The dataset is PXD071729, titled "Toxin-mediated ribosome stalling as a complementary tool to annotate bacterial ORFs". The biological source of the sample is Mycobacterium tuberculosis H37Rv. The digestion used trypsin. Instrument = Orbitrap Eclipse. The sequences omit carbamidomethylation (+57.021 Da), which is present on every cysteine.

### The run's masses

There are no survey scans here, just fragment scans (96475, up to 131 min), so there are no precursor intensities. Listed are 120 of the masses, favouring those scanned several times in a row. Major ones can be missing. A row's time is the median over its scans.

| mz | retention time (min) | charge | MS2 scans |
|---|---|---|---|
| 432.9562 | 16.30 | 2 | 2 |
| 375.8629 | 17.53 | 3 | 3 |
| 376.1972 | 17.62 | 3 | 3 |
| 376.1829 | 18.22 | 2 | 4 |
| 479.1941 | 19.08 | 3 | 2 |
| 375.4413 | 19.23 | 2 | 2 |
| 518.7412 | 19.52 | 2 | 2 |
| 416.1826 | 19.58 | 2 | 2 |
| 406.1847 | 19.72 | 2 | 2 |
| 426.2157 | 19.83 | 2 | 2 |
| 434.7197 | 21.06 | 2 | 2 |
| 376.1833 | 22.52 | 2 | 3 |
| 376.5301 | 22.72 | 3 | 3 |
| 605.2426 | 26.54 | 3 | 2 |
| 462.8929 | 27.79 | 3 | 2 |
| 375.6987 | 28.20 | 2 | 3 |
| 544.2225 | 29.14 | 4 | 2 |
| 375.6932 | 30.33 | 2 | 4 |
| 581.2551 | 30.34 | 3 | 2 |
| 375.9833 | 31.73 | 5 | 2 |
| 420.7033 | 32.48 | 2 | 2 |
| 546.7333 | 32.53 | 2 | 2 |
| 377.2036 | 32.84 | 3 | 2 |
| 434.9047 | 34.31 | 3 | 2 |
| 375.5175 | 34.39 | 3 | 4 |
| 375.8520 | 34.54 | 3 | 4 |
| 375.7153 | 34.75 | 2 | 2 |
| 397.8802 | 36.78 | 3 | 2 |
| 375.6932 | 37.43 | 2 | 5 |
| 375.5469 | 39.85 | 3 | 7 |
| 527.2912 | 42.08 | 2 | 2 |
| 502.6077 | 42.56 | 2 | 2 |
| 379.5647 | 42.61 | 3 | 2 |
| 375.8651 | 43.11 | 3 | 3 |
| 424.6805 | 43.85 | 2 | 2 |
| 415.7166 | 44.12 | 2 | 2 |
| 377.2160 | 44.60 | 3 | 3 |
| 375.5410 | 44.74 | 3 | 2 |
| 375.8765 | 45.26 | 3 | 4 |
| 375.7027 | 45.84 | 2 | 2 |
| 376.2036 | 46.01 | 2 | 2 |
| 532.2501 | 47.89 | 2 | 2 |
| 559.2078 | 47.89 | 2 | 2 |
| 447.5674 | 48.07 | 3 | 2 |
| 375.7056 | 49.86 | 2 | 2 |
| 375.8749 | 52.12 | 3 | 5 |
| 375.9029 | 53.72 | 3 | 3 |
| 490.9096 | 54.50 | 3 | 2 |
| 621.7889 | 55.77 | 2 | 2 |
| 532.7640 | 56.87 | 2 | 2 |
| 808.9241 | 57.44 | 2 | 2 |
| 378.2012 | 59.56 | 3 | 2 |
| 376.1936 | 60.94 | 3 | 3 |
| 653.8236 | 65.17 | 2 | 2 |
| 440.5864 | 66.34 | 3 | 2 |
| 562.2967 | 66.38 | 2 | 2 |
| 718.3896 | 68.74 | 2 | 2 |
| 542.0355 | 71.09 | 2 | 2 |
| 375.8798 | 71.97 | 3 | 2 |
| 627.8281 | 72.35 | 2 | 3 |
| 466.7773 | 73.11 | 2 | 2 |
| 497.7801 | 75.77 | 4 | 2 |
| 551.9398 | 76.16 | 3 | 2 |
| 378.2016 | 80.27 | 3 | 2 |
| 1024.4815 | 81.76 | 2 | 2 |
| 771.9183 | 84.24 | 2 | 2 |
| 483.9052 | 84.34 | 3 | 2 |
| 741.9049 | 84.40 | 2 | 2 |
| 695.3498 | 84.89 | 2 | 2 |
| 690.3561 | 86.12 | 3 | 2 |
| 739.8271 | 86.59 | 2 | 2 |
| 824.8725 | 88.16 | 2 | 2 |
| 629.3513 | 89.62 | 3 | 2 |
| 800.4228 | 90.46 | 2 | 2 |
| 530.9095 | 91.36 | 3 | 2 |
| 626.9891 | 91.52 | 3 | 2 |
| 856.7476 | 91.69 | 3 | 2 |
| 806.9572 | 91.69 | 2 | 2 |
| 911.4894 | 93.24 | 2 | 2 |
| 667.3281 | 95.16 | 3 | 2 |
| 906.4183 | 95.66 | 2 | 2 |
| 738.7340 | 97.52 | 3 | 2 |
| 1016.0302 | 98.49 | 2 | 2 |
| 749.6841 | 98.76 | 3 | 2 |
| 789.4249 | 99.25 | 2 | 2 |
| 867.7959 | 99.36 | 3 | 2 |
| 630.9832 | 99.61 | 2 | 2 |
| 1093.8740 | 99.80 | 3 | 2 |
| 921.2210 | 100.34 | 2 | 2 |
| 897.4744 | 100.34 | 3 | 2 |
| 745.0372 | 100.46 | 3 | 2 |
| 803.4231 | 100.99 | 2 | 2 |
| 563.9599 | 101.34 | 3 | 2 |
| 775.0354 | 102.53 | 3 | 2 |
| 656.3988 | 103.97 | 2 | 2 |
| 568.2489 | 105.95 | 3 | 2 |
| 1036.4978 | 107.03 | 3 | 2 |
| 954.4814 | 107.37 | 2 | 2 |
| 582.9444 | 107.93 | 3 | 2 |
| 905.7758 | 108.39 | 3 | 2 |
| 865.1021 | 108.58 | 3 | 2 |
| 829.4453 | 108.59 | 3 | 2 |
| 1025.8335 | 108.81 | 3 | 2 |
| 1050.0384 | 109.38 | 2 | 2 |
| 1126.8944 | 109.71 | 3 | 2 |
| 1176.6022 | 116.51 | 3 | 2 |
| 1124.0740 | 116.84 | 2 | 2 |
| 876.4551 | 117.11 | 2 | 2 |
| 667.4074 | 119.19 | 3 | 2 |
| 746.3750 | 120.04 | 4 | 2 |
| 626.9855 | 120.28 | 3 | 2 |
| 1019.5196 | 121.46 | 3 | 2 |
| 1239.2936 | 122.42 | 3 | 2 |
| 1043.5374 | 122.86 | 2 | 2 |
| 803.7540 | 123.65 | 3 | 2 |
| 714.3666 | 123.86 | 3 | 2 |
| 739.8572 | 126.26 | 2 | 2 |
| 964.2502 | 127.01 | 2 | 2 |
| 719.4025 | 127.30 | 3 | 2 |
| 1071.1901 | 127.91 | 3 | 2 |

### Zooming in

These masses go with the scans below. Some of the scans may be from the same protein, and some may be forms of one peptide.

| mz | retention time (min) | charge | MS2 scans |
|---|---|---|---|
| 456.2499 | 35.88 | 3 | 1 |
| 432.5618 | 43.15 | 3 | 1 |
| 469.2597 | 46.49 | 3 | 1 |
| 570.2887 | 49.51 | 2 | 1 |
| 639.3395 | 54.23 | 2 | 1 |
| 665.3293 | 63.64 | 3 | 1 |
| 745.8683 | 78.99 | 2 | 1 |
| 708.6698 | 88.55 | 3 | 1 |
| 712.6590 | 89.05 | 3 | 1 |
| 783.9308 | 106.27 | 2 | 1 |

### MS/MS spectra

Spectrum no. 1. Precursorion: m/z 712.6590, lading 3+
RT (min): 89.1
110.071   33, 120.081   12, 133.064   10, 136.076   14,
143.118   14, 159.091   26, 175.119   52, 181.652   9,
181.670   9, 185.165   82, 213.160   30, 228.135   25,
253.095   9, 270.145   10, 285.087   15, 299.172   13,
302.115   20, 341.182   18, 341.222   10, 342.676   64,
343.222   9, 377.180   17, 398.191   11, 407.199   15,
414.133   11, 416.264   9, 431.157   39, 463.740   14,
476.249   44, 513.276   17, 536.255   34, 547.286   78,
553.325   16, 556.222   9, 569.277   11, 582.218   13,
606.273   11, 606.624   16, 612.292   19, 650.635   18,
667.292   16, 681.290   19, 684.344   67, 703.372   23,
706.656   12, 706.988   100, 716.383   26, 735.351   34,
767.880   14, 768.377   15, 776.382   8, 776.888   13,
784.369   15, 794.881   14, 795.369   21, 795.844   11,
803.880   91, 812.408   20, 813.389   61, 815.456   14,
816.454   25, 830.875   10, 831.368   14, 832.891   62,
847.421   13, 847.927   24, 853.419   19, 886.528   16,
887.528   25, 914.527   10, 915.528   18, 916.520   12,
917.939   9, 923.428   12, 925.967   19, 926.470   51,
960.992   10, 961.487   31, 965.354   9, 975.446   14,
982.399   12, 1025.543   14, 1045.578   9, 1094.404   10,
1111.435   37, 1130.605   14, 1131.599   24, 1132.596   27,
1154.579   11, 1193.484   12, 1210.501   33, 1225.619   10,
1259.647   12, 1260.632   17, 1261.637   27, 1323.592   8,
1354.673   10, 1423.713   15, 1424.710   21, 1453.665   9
Shortlist:
1. WDEVHDEAEVLEHAVSDR, probability 99%
From: Manganese transport regulator (ideR_2, A0A045JFF4)
Fragment annotation: 110.071 [imm H], 159.091 [imm W], 175.119 [y_1], 253.095 [internal HD], 302.115 [b_2], 342.676 [y_6^2+], 377.180 [y_3], 398.191 [y_7-H2O^2+], 407.199 [y_7^2+], 431.157 [b_3], 463.740 [y_8^2+], 476.249 [y_4], 513.276 [y_9^2+], 547.286 [y_5], 556.222 [b_9^2+], 569.277 [y_10-NH3^2+], 612.292 [y_16^3+], 650.635 [y_17^3+], 667.292 [b_5], 684.344 [y_6], 706.656 [parent-H2O^3+], 706.988 [parent-NH3^3+], 735.351 [y_13^2+], 794.881 [y_14-H2O^2+], 795.369 [y_7-H2O], 803.880 [y_14^2+], 813.389 [y_7], 830.875 [b_14^2+], 853.419 [y_15^2+], 917.939 [y_16^2+], 926.470 [y_8], 975.446 [y_17^2+], 982.399 [b_8], 1025.543 [y_9], 1111.435 [b_9], 1154.579 [y_10], 1210.501 [b_10], 1225.619 [y_11], 1323.592 [b_11], 1354.673 [y_12]
Probably co-isolated: LVAGVAAQYESEVVYHQIR (3+), giving 213.160 [b_2], 341.222 [b_4], 416.264 [y_3], 553.325 [y_4], 716.383 [y_5], 815.456 [y_6], 914.527 [y_7], 1130.605 [y_9], 1259.647 [y_10]

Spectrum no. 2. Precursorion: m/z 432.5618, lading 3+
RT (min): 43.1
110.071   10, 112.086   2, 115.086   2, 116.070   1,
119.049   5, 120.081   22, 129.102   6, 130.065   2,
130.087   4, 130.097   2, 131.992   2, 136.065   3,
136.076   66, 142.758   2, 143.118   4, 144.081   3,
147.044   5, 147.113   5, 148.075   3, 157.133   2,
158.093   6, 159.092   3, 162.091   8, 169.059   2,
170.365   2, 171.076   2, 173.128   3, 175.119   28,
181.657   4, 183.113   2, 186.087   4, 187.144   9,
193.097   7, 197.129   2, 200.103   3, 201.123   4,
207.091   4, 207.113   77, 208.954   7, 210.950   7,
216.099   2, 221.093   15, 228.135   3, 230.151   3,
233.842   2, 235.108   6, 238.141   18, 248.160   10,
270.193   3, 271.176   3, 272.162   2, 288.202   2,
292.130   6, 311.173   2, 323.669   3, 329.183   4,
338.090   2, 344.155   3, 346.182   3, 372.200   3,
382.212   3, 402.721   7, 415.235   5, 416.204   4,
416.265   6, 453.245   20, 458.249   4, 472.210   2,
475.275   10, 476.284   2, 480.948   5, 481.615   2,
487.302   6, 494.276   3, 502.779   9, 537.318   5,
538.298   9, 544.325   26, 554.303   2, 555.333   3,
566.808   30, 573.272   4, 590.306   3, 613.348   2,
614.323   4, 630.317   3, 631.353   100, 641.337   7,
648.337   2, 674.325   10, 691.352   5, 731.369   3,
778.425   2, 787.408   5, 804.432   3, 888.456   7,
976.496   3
Shortlist:
1. YGAVTLTDSGRR, probability 99%
From: Manganese transport regulator (ideR_2, A0A045JFF4)
Fragment annotation: 112.086 [imm R-NH3], 136.076 [imm Y], 158.093 [y_1-NH3], 175.119 [y_1], 193.097 [a_2], 221.093 [b_2], 228.135 [internal GAV], 238.141 [y_4^2+], 272.162 [internal AVT], 292.130 [b_3], 329.183 [internal GAVT], 346.182 [y_6^2+], 402.721 [y_7^2+], 453.245 [y_8^2+], 458.249 [y_4-NH3], 475.275 [y_4], 502.779 [y_9^2+], 538.298 [y_10^2+], 566.808 [y_11^2+], 573.272 [y_5-NH3], 590.306 [y_5], 648.337 [parent^2+], 674.325 [y_6-NH3], 691.352 [y_6], 787.408 [y_7-NH3], 804.432 [y_7], 888.456 [y_8-NH3]

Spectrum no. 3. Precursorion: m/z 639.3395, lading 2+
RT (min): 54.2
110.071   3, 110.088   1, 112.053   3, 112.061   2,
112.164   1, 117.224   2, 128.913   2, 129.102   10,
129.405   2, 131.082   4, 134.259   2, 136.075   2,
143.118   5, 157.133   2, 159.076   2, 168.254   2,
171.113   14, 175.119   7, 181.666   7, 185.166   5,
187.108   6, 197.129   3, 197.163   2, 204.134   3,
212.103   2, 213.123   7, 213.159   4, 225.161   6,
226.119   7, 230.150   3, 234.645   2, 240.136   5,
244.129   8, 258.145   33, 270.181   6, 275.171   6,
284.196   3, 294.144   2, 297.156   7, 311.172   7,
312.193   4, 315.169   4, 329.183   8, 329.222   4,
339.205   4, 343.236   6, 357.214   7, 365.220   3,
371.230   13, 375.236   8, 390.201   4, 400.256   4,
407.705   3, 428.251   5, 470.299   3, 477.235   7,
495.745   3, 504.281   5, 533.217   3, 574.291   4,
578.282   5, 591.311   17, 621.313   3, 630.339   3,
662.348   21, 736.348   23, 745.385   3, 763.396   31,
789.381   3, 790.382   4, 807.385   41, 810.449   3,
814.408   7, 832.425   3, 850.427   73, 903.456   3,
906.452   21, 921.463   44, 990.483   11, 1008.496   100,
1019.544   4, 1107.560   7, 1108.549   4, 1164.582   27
Shortlist:
1. IGVSASTASESIR, probability 99%
From: Manganese transport regulator (ideR_2, A0A045JFF4)
Fragment annotation: 131.082 [internal SA-CO], 143.118 [a_2], 159.076 [internal SA], 171.113 [b_2], 175.119 [y_1], 187.108 [internal VS], 226.119 [internal GVS-H2O], 244.129 [internal GVS], 270.181 [b_3], 315.169 [internal GVSA], 339.205 [b_4-H2O], 357.214 [b_4], 375.236 [y_3], 400.256 [a_5], 428.251 [b_5], 495.745 [y_10-H2O^2+], 504.281 [y_4], 591.311 [y_5], 630.339 [parent-H2O^2+], 662.348 [y_6], 745.385 [y_7-H2O], 763.396 [y_7], 850.427 [y_8], 921.463 [y_9], 990.483 [b_11], 1008.496 [y_10], 1107.560 [y_11], 1164.582 [y_12]
Probably co-isolated: SGLLVAGTTSDAGK (2+), giving 204.134 [y_2], 258.145 [b_3], 275.171 [y_3], 371.230 [b_4], 390.201 [y_4], 470.299 [b_5], 578.282 [y_6], 736.348 [y_8], 807.385 [y_9], 906.452 [y_10], 1019.544 [y_11]

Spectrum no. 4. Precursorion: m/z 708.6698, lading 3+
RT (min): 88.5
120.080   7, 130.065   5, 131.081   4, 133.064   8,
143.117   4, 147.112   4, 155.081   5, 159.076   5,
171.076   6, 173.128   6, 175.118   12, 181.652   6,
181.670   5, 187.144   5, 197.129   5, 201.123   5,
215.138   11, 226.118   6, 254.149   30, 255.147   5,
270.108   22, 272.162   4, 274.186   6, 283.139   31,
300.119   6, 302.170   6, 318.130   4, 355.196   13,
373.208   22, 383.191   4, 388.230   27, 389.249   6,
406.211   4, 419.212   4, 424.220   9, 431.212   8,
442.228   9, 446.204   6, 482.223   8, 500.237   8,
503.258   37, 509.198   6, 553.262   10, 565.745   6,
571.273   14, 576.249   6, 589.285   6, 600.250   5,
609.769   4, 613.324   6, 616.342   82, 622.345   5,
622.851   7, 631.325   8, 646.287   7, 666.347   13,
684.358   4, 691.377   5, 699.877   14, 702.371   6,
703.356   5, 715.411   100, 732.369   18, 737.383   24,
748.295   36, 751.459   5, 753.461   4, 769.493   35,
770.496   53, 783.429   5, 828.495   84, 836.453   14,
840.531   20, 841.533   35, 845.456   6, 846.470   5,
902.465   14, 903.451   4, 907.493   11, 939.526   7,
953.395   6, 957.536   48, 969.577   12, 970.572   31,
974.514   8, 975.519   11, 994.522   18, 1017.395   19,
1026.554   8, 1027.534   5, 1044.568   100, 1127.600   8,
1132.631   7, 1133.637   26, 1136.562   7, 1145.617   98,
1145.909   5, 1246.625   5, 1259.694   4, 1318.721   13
Shortlist:
1. M[+15.9949]RADEEPGDLSAVAQDYLK, probability 90%
From: Manganese transport regulator (ideR_2, A0A045JFF4)
Fragment annotation: 147.112 [y_1], 509.198 [b_9^2+], 565.745 [b_10^2+], 600.250 [b_11-H2O^2+], 631.325 [y_12-H2O^2+], 666.347 [y_5], 737.383 [y_6], 748.295 [b_6], 836.453 [y_7], 907.493 [y_8], 953.395 [b_9-CH4SO], 994.522 [y_9], 1017.395 [b_9]
Probably co-isolated: ASITSELVLDNVR (2+), giving 159.076 [b_2], 175.118 [y_1], 272.162 [b_3], 274.186 [y_2], 373.208 [b_4], 388.230 [y_3], 503.258 [y_4], 589.285 [b_6], 616.342 [y_5], 702.371 [b_7], 715.411 [y_6], 828.495 [y_7], 957.536 [y_8], 1044.568 [y_9], 1145.617 [y_10]

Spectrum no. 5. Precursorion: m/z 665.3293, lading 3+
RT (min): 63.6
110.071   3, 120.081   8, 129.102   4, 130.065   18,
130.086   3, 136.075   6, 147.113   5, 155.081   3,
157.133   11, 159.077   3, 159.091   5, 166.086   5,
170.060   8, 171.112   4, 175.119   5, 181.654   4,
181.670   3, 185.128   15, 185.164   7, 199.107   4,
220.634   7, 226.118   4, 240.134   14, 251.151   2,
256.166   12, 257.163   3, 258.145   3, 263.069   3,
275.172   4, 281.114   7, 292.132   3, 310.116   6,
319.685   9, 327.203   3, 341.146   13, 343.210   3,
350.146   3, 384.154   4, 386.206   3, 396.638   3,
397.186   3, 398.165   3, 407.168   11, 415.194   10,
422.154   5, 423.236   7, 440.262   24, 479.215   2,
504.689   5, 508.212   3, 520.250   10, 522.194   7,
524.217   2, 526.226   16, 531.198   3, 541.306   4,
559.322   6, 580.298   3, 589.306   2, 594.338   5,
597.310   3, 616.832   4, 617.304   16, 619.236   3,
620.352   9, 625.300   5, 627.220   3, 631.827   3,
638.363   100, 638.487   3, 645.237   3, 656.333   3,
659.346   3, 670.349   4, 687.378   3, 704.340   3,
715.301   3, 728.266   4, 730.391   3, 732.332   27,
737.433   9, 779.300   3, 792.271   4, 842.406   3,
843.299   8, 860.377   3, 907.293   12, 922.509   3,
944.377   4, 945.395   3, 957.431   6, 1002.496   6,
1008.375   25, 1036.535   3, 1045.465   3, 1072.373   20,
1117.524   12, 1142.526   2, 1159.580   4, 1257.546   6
Shortlist:
1. DPHGDPIPGADGQVPTPPAR, probability 99%
From: Manganese transport regulator (ideR_2, A0A045JFF4)
Fragment annotation: 110.071 [imm H], 175.119 [y_1], 220.634 [y_4^2+], 226.118 [internal PGA], 310.116 [internal HGD], 319.685 [y_6^2+], 341.146 [internal PGAD], 343.210 [y_3], 350.146 [b_3], 398.165 [internal PGADG], 407.168 [b_4], 415.194 [b_8^2+], 423.236 [y_4-NH3], 440.262 [y_4], 522.194 [b_5], 526.226 [internal PGADGQ], 541.306 [y_5], 617.304 [internal PHGDPI], 620.352 [y_6-H2O], 631.827 [y_13^2+], 638.363 [y_6], 704.340 [a_7], 732.332 [b_7], 737.433 [y_7], 922.509 [y_9], 957.431 [b_10], 1257.546 [b_13]

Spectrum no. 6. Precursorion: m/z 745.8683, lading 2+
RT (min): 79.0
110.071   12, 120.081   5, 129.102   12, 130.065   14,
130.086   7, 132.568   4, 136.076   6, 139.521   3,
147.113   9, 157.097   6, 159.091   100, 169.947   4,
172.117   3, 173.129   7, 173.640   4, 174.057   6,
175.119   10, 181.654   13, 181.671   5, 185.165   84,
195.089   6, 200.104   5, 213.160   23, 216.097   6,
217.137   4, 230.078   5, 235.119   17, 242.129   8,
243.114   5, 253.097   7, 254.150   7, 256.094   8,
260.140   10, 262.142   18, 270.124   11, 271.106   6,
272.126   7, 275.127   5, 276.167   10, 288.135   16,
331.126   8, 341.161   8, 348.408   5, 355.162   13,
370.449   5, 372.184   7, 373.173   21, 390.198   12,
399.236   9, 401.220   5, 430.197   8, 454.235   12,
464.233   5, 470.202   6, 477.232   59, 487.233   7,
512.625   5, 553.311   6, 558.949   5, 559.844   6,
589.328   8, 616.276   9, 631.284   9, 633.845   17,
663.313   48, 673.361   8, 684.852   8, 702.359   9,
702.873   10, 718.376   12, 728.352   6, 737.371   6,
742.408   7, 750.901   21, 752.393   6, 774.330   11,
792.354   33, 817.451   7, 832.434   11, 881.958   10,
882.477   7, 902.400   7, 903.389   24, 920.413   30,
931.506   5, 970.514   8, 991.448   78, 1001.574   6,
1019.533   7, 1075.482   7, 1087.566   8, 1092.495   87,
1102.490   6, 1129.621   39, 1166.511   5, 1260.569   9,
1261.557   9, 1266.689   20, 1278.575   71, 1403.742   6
Shortlist:
1. VIWTAQEWSQDK, probability 99%
From: Manganese transport regulator (ideR_2, A0A045JFF4)
Fragment annotation: 129.102 [y_1-H2O], 130.086 [y_1-NH3], 147.113 [y_1], 159.091 [imm W], 185.165 [a_2], 200.104 [internal AQ], 213.160 [b_2], 216.097 [internal SQ], 260.140 [internal WT-CO], 262.142 [y_2], 270.124 [internal WT-H2O], 288.135 [internal WT], 331.126 [internal SQD], 373.173 [y_3-NH3], 390.198 [y_3], 399.236 [b_3], 401.220 [internal IWT], 430.197 [internal TAQE], 477.232 [y_4], 487.233 [internal WTAQ], 553.311 [b_5-H2O], 631.284 [y_10-NH3^2+], 663.313 [y_5], 792.354 [y_6], 902.400 [y_7-H2O], 903.389 [y_7-NH3], 920.413 [y_7], 991.448 [y_8], 1092.495 [y_9], 1260.569 [y_10-H2O], 1261.557 [y_10-NH3], 1278.575 [y_10]

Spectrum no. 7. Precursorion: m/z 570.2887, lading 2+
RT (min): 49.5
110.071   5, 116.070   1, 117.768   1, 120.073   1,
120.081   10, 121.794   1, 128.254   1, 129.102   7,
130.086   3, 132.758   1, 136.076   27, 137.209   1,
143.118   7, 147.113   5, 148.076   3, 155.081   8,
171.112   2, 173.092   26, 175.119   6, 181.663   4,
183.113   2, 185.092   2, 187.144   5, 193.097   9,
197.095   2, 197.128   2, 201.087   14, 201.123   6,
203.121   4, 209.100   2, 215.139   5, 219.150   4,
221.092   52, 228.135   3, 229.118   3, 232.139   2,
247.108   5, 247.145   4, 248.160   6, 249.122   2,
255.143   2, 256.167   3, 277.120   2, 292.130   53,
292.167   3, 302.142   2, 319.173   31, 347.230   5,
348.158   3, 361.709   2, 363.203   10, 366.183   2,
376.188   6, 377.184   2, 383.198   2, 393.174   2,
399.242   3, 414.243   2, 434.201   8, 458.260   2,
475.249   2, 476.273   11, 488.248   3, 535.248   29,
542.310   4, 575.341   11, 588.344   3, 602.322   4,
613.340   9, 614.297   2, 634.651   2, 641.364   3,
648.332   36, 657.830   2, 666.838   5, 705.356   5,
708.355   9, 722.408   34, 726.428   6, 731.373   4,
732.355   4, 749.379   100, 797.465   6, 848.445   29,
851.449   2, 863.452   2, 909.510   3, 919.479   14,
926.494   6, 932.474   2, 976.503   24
Against scan 2, this peptide measures about 156.10 Da lighter. The peaks in common include that scan's b_2, b_3 and y_1. Moved by the same mass: scan 2's y_4 to 319.173 (y_3 here), y_5 to 434.201 (y_4 here), y_6 to 535.248 (y_5 here), y_7 to 648.332 (y_6 here).
Shortlist:
1. YGAVTLTDSGR, probability 99%
From: Manganese transport regulator (ideR_2, A0A045JFF4)
Fragment annotation: 136.076 [imm Y], 143.118 [internal AV-CO], 171.112 [internal AV], 175.119 [y_1], 183.113 [internal VT-H2O], 193.097 [a_2], 201.123 [internal VT], 221.092 [b_2], 228.135 [internal GAV], 232.139 [y_2], 292.130 [b_3], 319.173 [y_3], 434.201 [y_4], 535.248 [y_5], 648.332 [y_6], 731.373 [y_7-H2O], 732.355 [y_7-NH3], 749.379 [y_7], 848.445 [y_8], 919.479 [y_9], 976.503 [y_10]
Probably co-isolated: LTEALAQAPAR (2+), giving 215.139 [b_2], 414.243 [y_4], 613.340 [y_6], 726.428 [y_7], 797.465 [y_8]

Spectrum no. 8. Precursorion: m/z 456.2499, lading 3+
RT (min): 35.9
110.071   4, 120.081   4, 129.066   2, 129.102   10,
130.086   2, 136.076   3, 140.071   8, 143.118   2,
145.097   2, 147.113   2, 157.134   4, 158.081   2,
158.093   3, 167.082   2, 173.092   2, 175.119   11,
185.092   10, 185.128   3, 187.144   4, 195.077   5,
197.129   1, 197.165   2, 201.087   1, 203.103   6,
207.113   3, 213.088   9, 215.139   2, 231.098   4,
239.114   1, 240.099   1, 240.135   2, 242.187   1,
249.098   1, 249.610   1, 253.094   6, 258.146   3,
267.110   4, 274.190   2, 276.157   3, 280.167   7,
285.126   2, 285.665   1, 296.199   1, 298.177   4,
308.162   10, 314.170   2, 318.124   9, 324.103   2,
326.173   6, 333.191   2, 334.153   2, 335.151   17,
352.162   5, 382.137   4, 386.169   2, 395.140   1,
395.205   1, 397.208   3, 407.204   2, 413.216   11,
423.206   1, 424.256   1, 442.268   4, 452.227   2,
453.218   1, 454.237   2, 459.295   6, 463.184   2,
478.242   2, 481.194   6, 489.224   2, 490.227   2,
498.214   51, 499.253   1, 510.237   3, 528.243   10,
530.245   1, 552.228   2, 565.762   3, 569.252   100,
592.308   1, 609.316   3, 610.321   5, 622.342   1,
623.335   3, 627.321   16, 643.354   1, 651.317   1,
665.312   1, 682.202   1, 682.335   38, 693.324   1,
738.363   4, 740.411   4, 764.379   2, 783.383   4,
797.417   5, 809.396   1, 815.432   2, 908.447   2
Shortlist:
1. KLAEQGLVDHEK, probability 99%
From: Manganese transport regulator (ideR_2, A0A045JFF4)
Fragment annotation: 110.071 [imm H], 129.102 [y_1-H2O], 130.086 [y_1-NH3], 147.113 [y_1], 207.113 [y_3^2+], 242.187 [b_2], 258.146 [y_2-H2O], 276.157 [y_2], 285.665 [b_5^2+], 296.199 [b_3-NH3], 395.205 [y_3-H2O], 413.216 [y_3], 424.256 [b_4-H2O], 442.268 [b_4], 454.237 [y_8-H2O^2+], 510.237 [y_4-H2O], 528.243 [y_4], 610.321 [b_6-NH3], 797.417 [y_7], 908.447 [y_8-NH3]

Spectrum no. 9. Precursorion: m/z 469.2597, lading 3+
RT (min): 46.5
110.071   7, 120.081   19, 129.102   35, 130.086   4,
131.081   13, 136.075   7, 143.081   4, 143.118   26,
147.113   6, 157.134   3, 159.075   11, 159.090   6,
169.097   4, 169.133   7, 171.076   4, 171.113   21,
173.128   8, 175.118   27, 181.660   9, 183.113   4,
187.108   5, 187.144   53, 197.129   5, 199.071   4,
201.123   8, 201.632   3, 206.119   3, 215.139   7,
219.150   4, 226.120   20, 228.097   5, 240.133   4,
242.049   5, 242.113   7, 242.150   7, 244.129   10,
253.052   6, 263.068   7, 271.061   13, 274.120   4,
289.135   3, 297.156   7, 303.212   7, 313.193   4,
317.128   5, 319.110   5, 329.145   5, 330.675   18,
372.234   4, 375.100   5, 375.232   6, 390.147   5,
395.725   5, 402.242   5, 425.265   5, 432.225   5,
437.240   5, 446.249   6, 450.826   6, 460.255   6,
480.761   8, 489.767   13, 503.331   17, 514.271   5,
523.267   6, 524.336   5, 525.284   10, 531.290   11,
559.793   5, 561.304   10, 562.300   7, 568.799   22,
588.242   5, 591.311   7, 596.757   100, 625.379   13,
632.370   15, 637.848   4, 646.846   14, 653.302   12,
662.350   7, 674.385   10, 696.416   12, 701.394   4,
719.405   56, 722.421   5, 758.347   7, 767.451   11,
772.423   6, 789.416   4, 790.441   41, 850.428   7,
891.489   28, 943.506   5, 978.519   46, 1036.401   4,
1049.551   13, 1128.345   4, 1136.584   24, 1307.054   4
Relative to scan 3, this peptide measures about 128.09 Da heavier. Shared peaks include that scan's b_2. Moved by the same mass: that scan's y_1 to 303.212 (y_2 here), y_3 to 503.331 (y_4 here), y_4 to 632.370 (y_5 here), y_5 to 719.405 (y_6 here), y_6 to 790.441 (y_7 here).
Shortlist:
1. IGVSASTASESIRK, probability 99%
From: Manganese transport regulator (ideR_2, A0A045JFF4)
Fragment annotation: 129.102 [y_1-H2O], 130.086 [y_1-NH3], 143.118 [a_2], 147.113 [y_1], 171.113 [b_2], 226.120 [internal GVS-H2O], 244.129 [internal GVS], 303.212 [y_2], 395.725 [y_7^2+], 437.240 [y_8-H2O^2+], 446.249 [y_8^2+], 480.761 [y_9-H2O^2+], 489.767 [y_9^2+], 503.331 [y_4], 525.284 [y_10^2+], 559.793 [y_11-H2O^2+], 568.799 [y_11^2+], 632.370 [y_5], 637.848 [y_13-H2O^2+], 646.846 [y_13^2+], 701.394 [y_6-H2O], 719.405 [y_6], 772.423 [y_7-H2O], 790.441 [y_7], 891.489 [y_8], 978.519 [y_9], 1049.551 [y_10], 1136.584 [y_11]
Probably co-isolated: GLAATVIHR (2+), giving 175.118 [y_1], 242.150 [b_3], 425.265 [y_3], 625.379 [y_5], 696.416 [y_6], 767.451 [y_7]

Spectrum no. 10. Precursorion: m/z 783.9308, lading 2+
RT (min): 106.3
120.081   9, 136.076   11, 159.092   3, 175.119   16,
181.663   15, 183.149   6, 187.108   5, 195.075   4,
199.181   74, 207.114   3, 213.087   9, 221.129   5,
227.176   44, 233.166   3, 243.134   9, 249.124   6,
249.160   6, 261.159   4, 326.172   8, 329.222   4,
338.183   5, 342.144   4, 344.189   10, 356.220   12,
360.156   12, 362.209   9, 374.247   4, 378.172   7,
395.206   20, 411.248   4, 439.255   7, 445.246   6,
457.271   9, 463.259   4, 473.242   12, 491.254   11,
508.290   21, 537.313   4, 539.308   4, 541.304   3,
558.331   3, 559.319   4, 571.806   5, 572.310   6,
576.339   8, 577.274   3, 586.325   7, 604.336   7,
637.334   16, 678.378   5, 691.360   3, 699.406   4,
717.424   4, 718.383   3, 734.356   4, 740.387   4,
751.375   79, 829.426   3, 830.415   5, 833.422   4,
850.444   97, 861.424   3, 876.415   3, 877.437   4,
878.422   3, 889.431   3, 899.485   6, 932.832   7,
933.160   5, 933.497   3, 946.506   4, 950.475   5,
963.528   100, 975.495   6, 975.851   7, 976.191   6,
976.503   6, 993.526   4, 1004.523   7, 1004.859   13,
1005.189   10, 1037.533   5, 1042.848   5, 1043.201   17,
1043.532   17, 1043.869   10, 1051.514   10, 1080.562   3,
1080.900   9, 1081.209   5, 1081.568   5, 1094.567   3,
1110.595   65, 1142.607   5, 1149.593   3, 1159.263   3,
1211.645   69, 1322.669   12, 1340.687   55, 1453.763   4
Shortlist:
1. LLETFLVNELGYR, probability 99%
From: Manganese transport regulator (ideR_2, A0A045JFF4)
Fragment annotation: 120.081 [imm F], 136.076 [imm Y], 175.119 [y_1], 199.181 [a_2], 221.129 [internal TF-CO], 227.176 [b_2], 233.166 [internal FL-CO], 243.134 [internal LE], 249.124 [internal TF], 261.159 [internal FL], 338.183 [y_2], 356.220 [b_3], 362.209 [internal TFL], 395.206 [y_3], 439.255 [b_4-H2O], 457.271 [b_4], 491.254 [internal LETF], 508.290 [y_4], 576.339 [a_5], 586.325 [b_5-H2O], 604.336 [b_5], 637.334 [y_5], 699.406 [b_6-H2O], 717.424 [b_6], 718.383 [y_12-H2O^2+], 734.356 [y_6-NH3], 751.375 [y_6], 833.422 [y_7-NH3], 850.444 [y_7], 946.506 [y_8-NH3], 963.528 [y_8], 1110.595 [y_9], 1211.645 [y_10], 1322.669 [y_11-H2O], 1340.687 [y_11], 1453.763 [y_12]

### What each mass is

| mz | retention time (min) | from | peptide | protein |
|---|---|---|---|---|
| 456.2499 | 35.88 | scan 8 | KLAEQGLVDHEK | Manganese transport regulator (A0A045JFF4) |
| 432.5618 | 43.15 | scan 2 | YGAVTLTDSGRR | Manganese transport regulator (A0A045JFF4) |
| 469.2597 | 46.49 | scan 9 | IGVSASTASESIRK | Manganese transport regulator (A0A045JFF4) |
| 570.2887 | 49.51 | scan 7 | YGAVTLTDSGR | Manganese transport regulator (A0A045JFF4) |
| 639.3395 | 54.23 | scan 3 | IGVSASTASESIR | Manganese transport regulator (A0A045JFF4) |
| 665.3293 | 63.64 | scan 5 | DPHGDPIPGADGQVPTPPAR | Manganese transport regulator (A0A045JFF4) |
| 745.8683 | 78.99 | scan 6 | VIWTAQEWSQDK | Manganese transport regulator (A0A045JFF4) |
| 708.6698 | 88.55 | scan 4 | M[+15.9949]RADEEPGDLSAVAQDYLK | Manganese transport regulator (A0A045JFF4) |
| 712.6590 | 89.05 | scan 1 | WDEVHDEAEVLEHAVSDR | Manganese transport regulator (A0A045JFF4) |
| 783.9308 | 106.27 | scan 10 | LLETFLVNELGYR | Manganese transport regulator (A0A045JFF4) |

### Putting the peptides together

- Scans 1, 2, 3, 4, 5, 6, 7, 8, 9 and 10: 10 peptides of Manganese transport regulator (ideR_2, A0A045JFF4). These scans cover residues 1-31, 41-77, 88-118 and 133-152 of its 228 residues.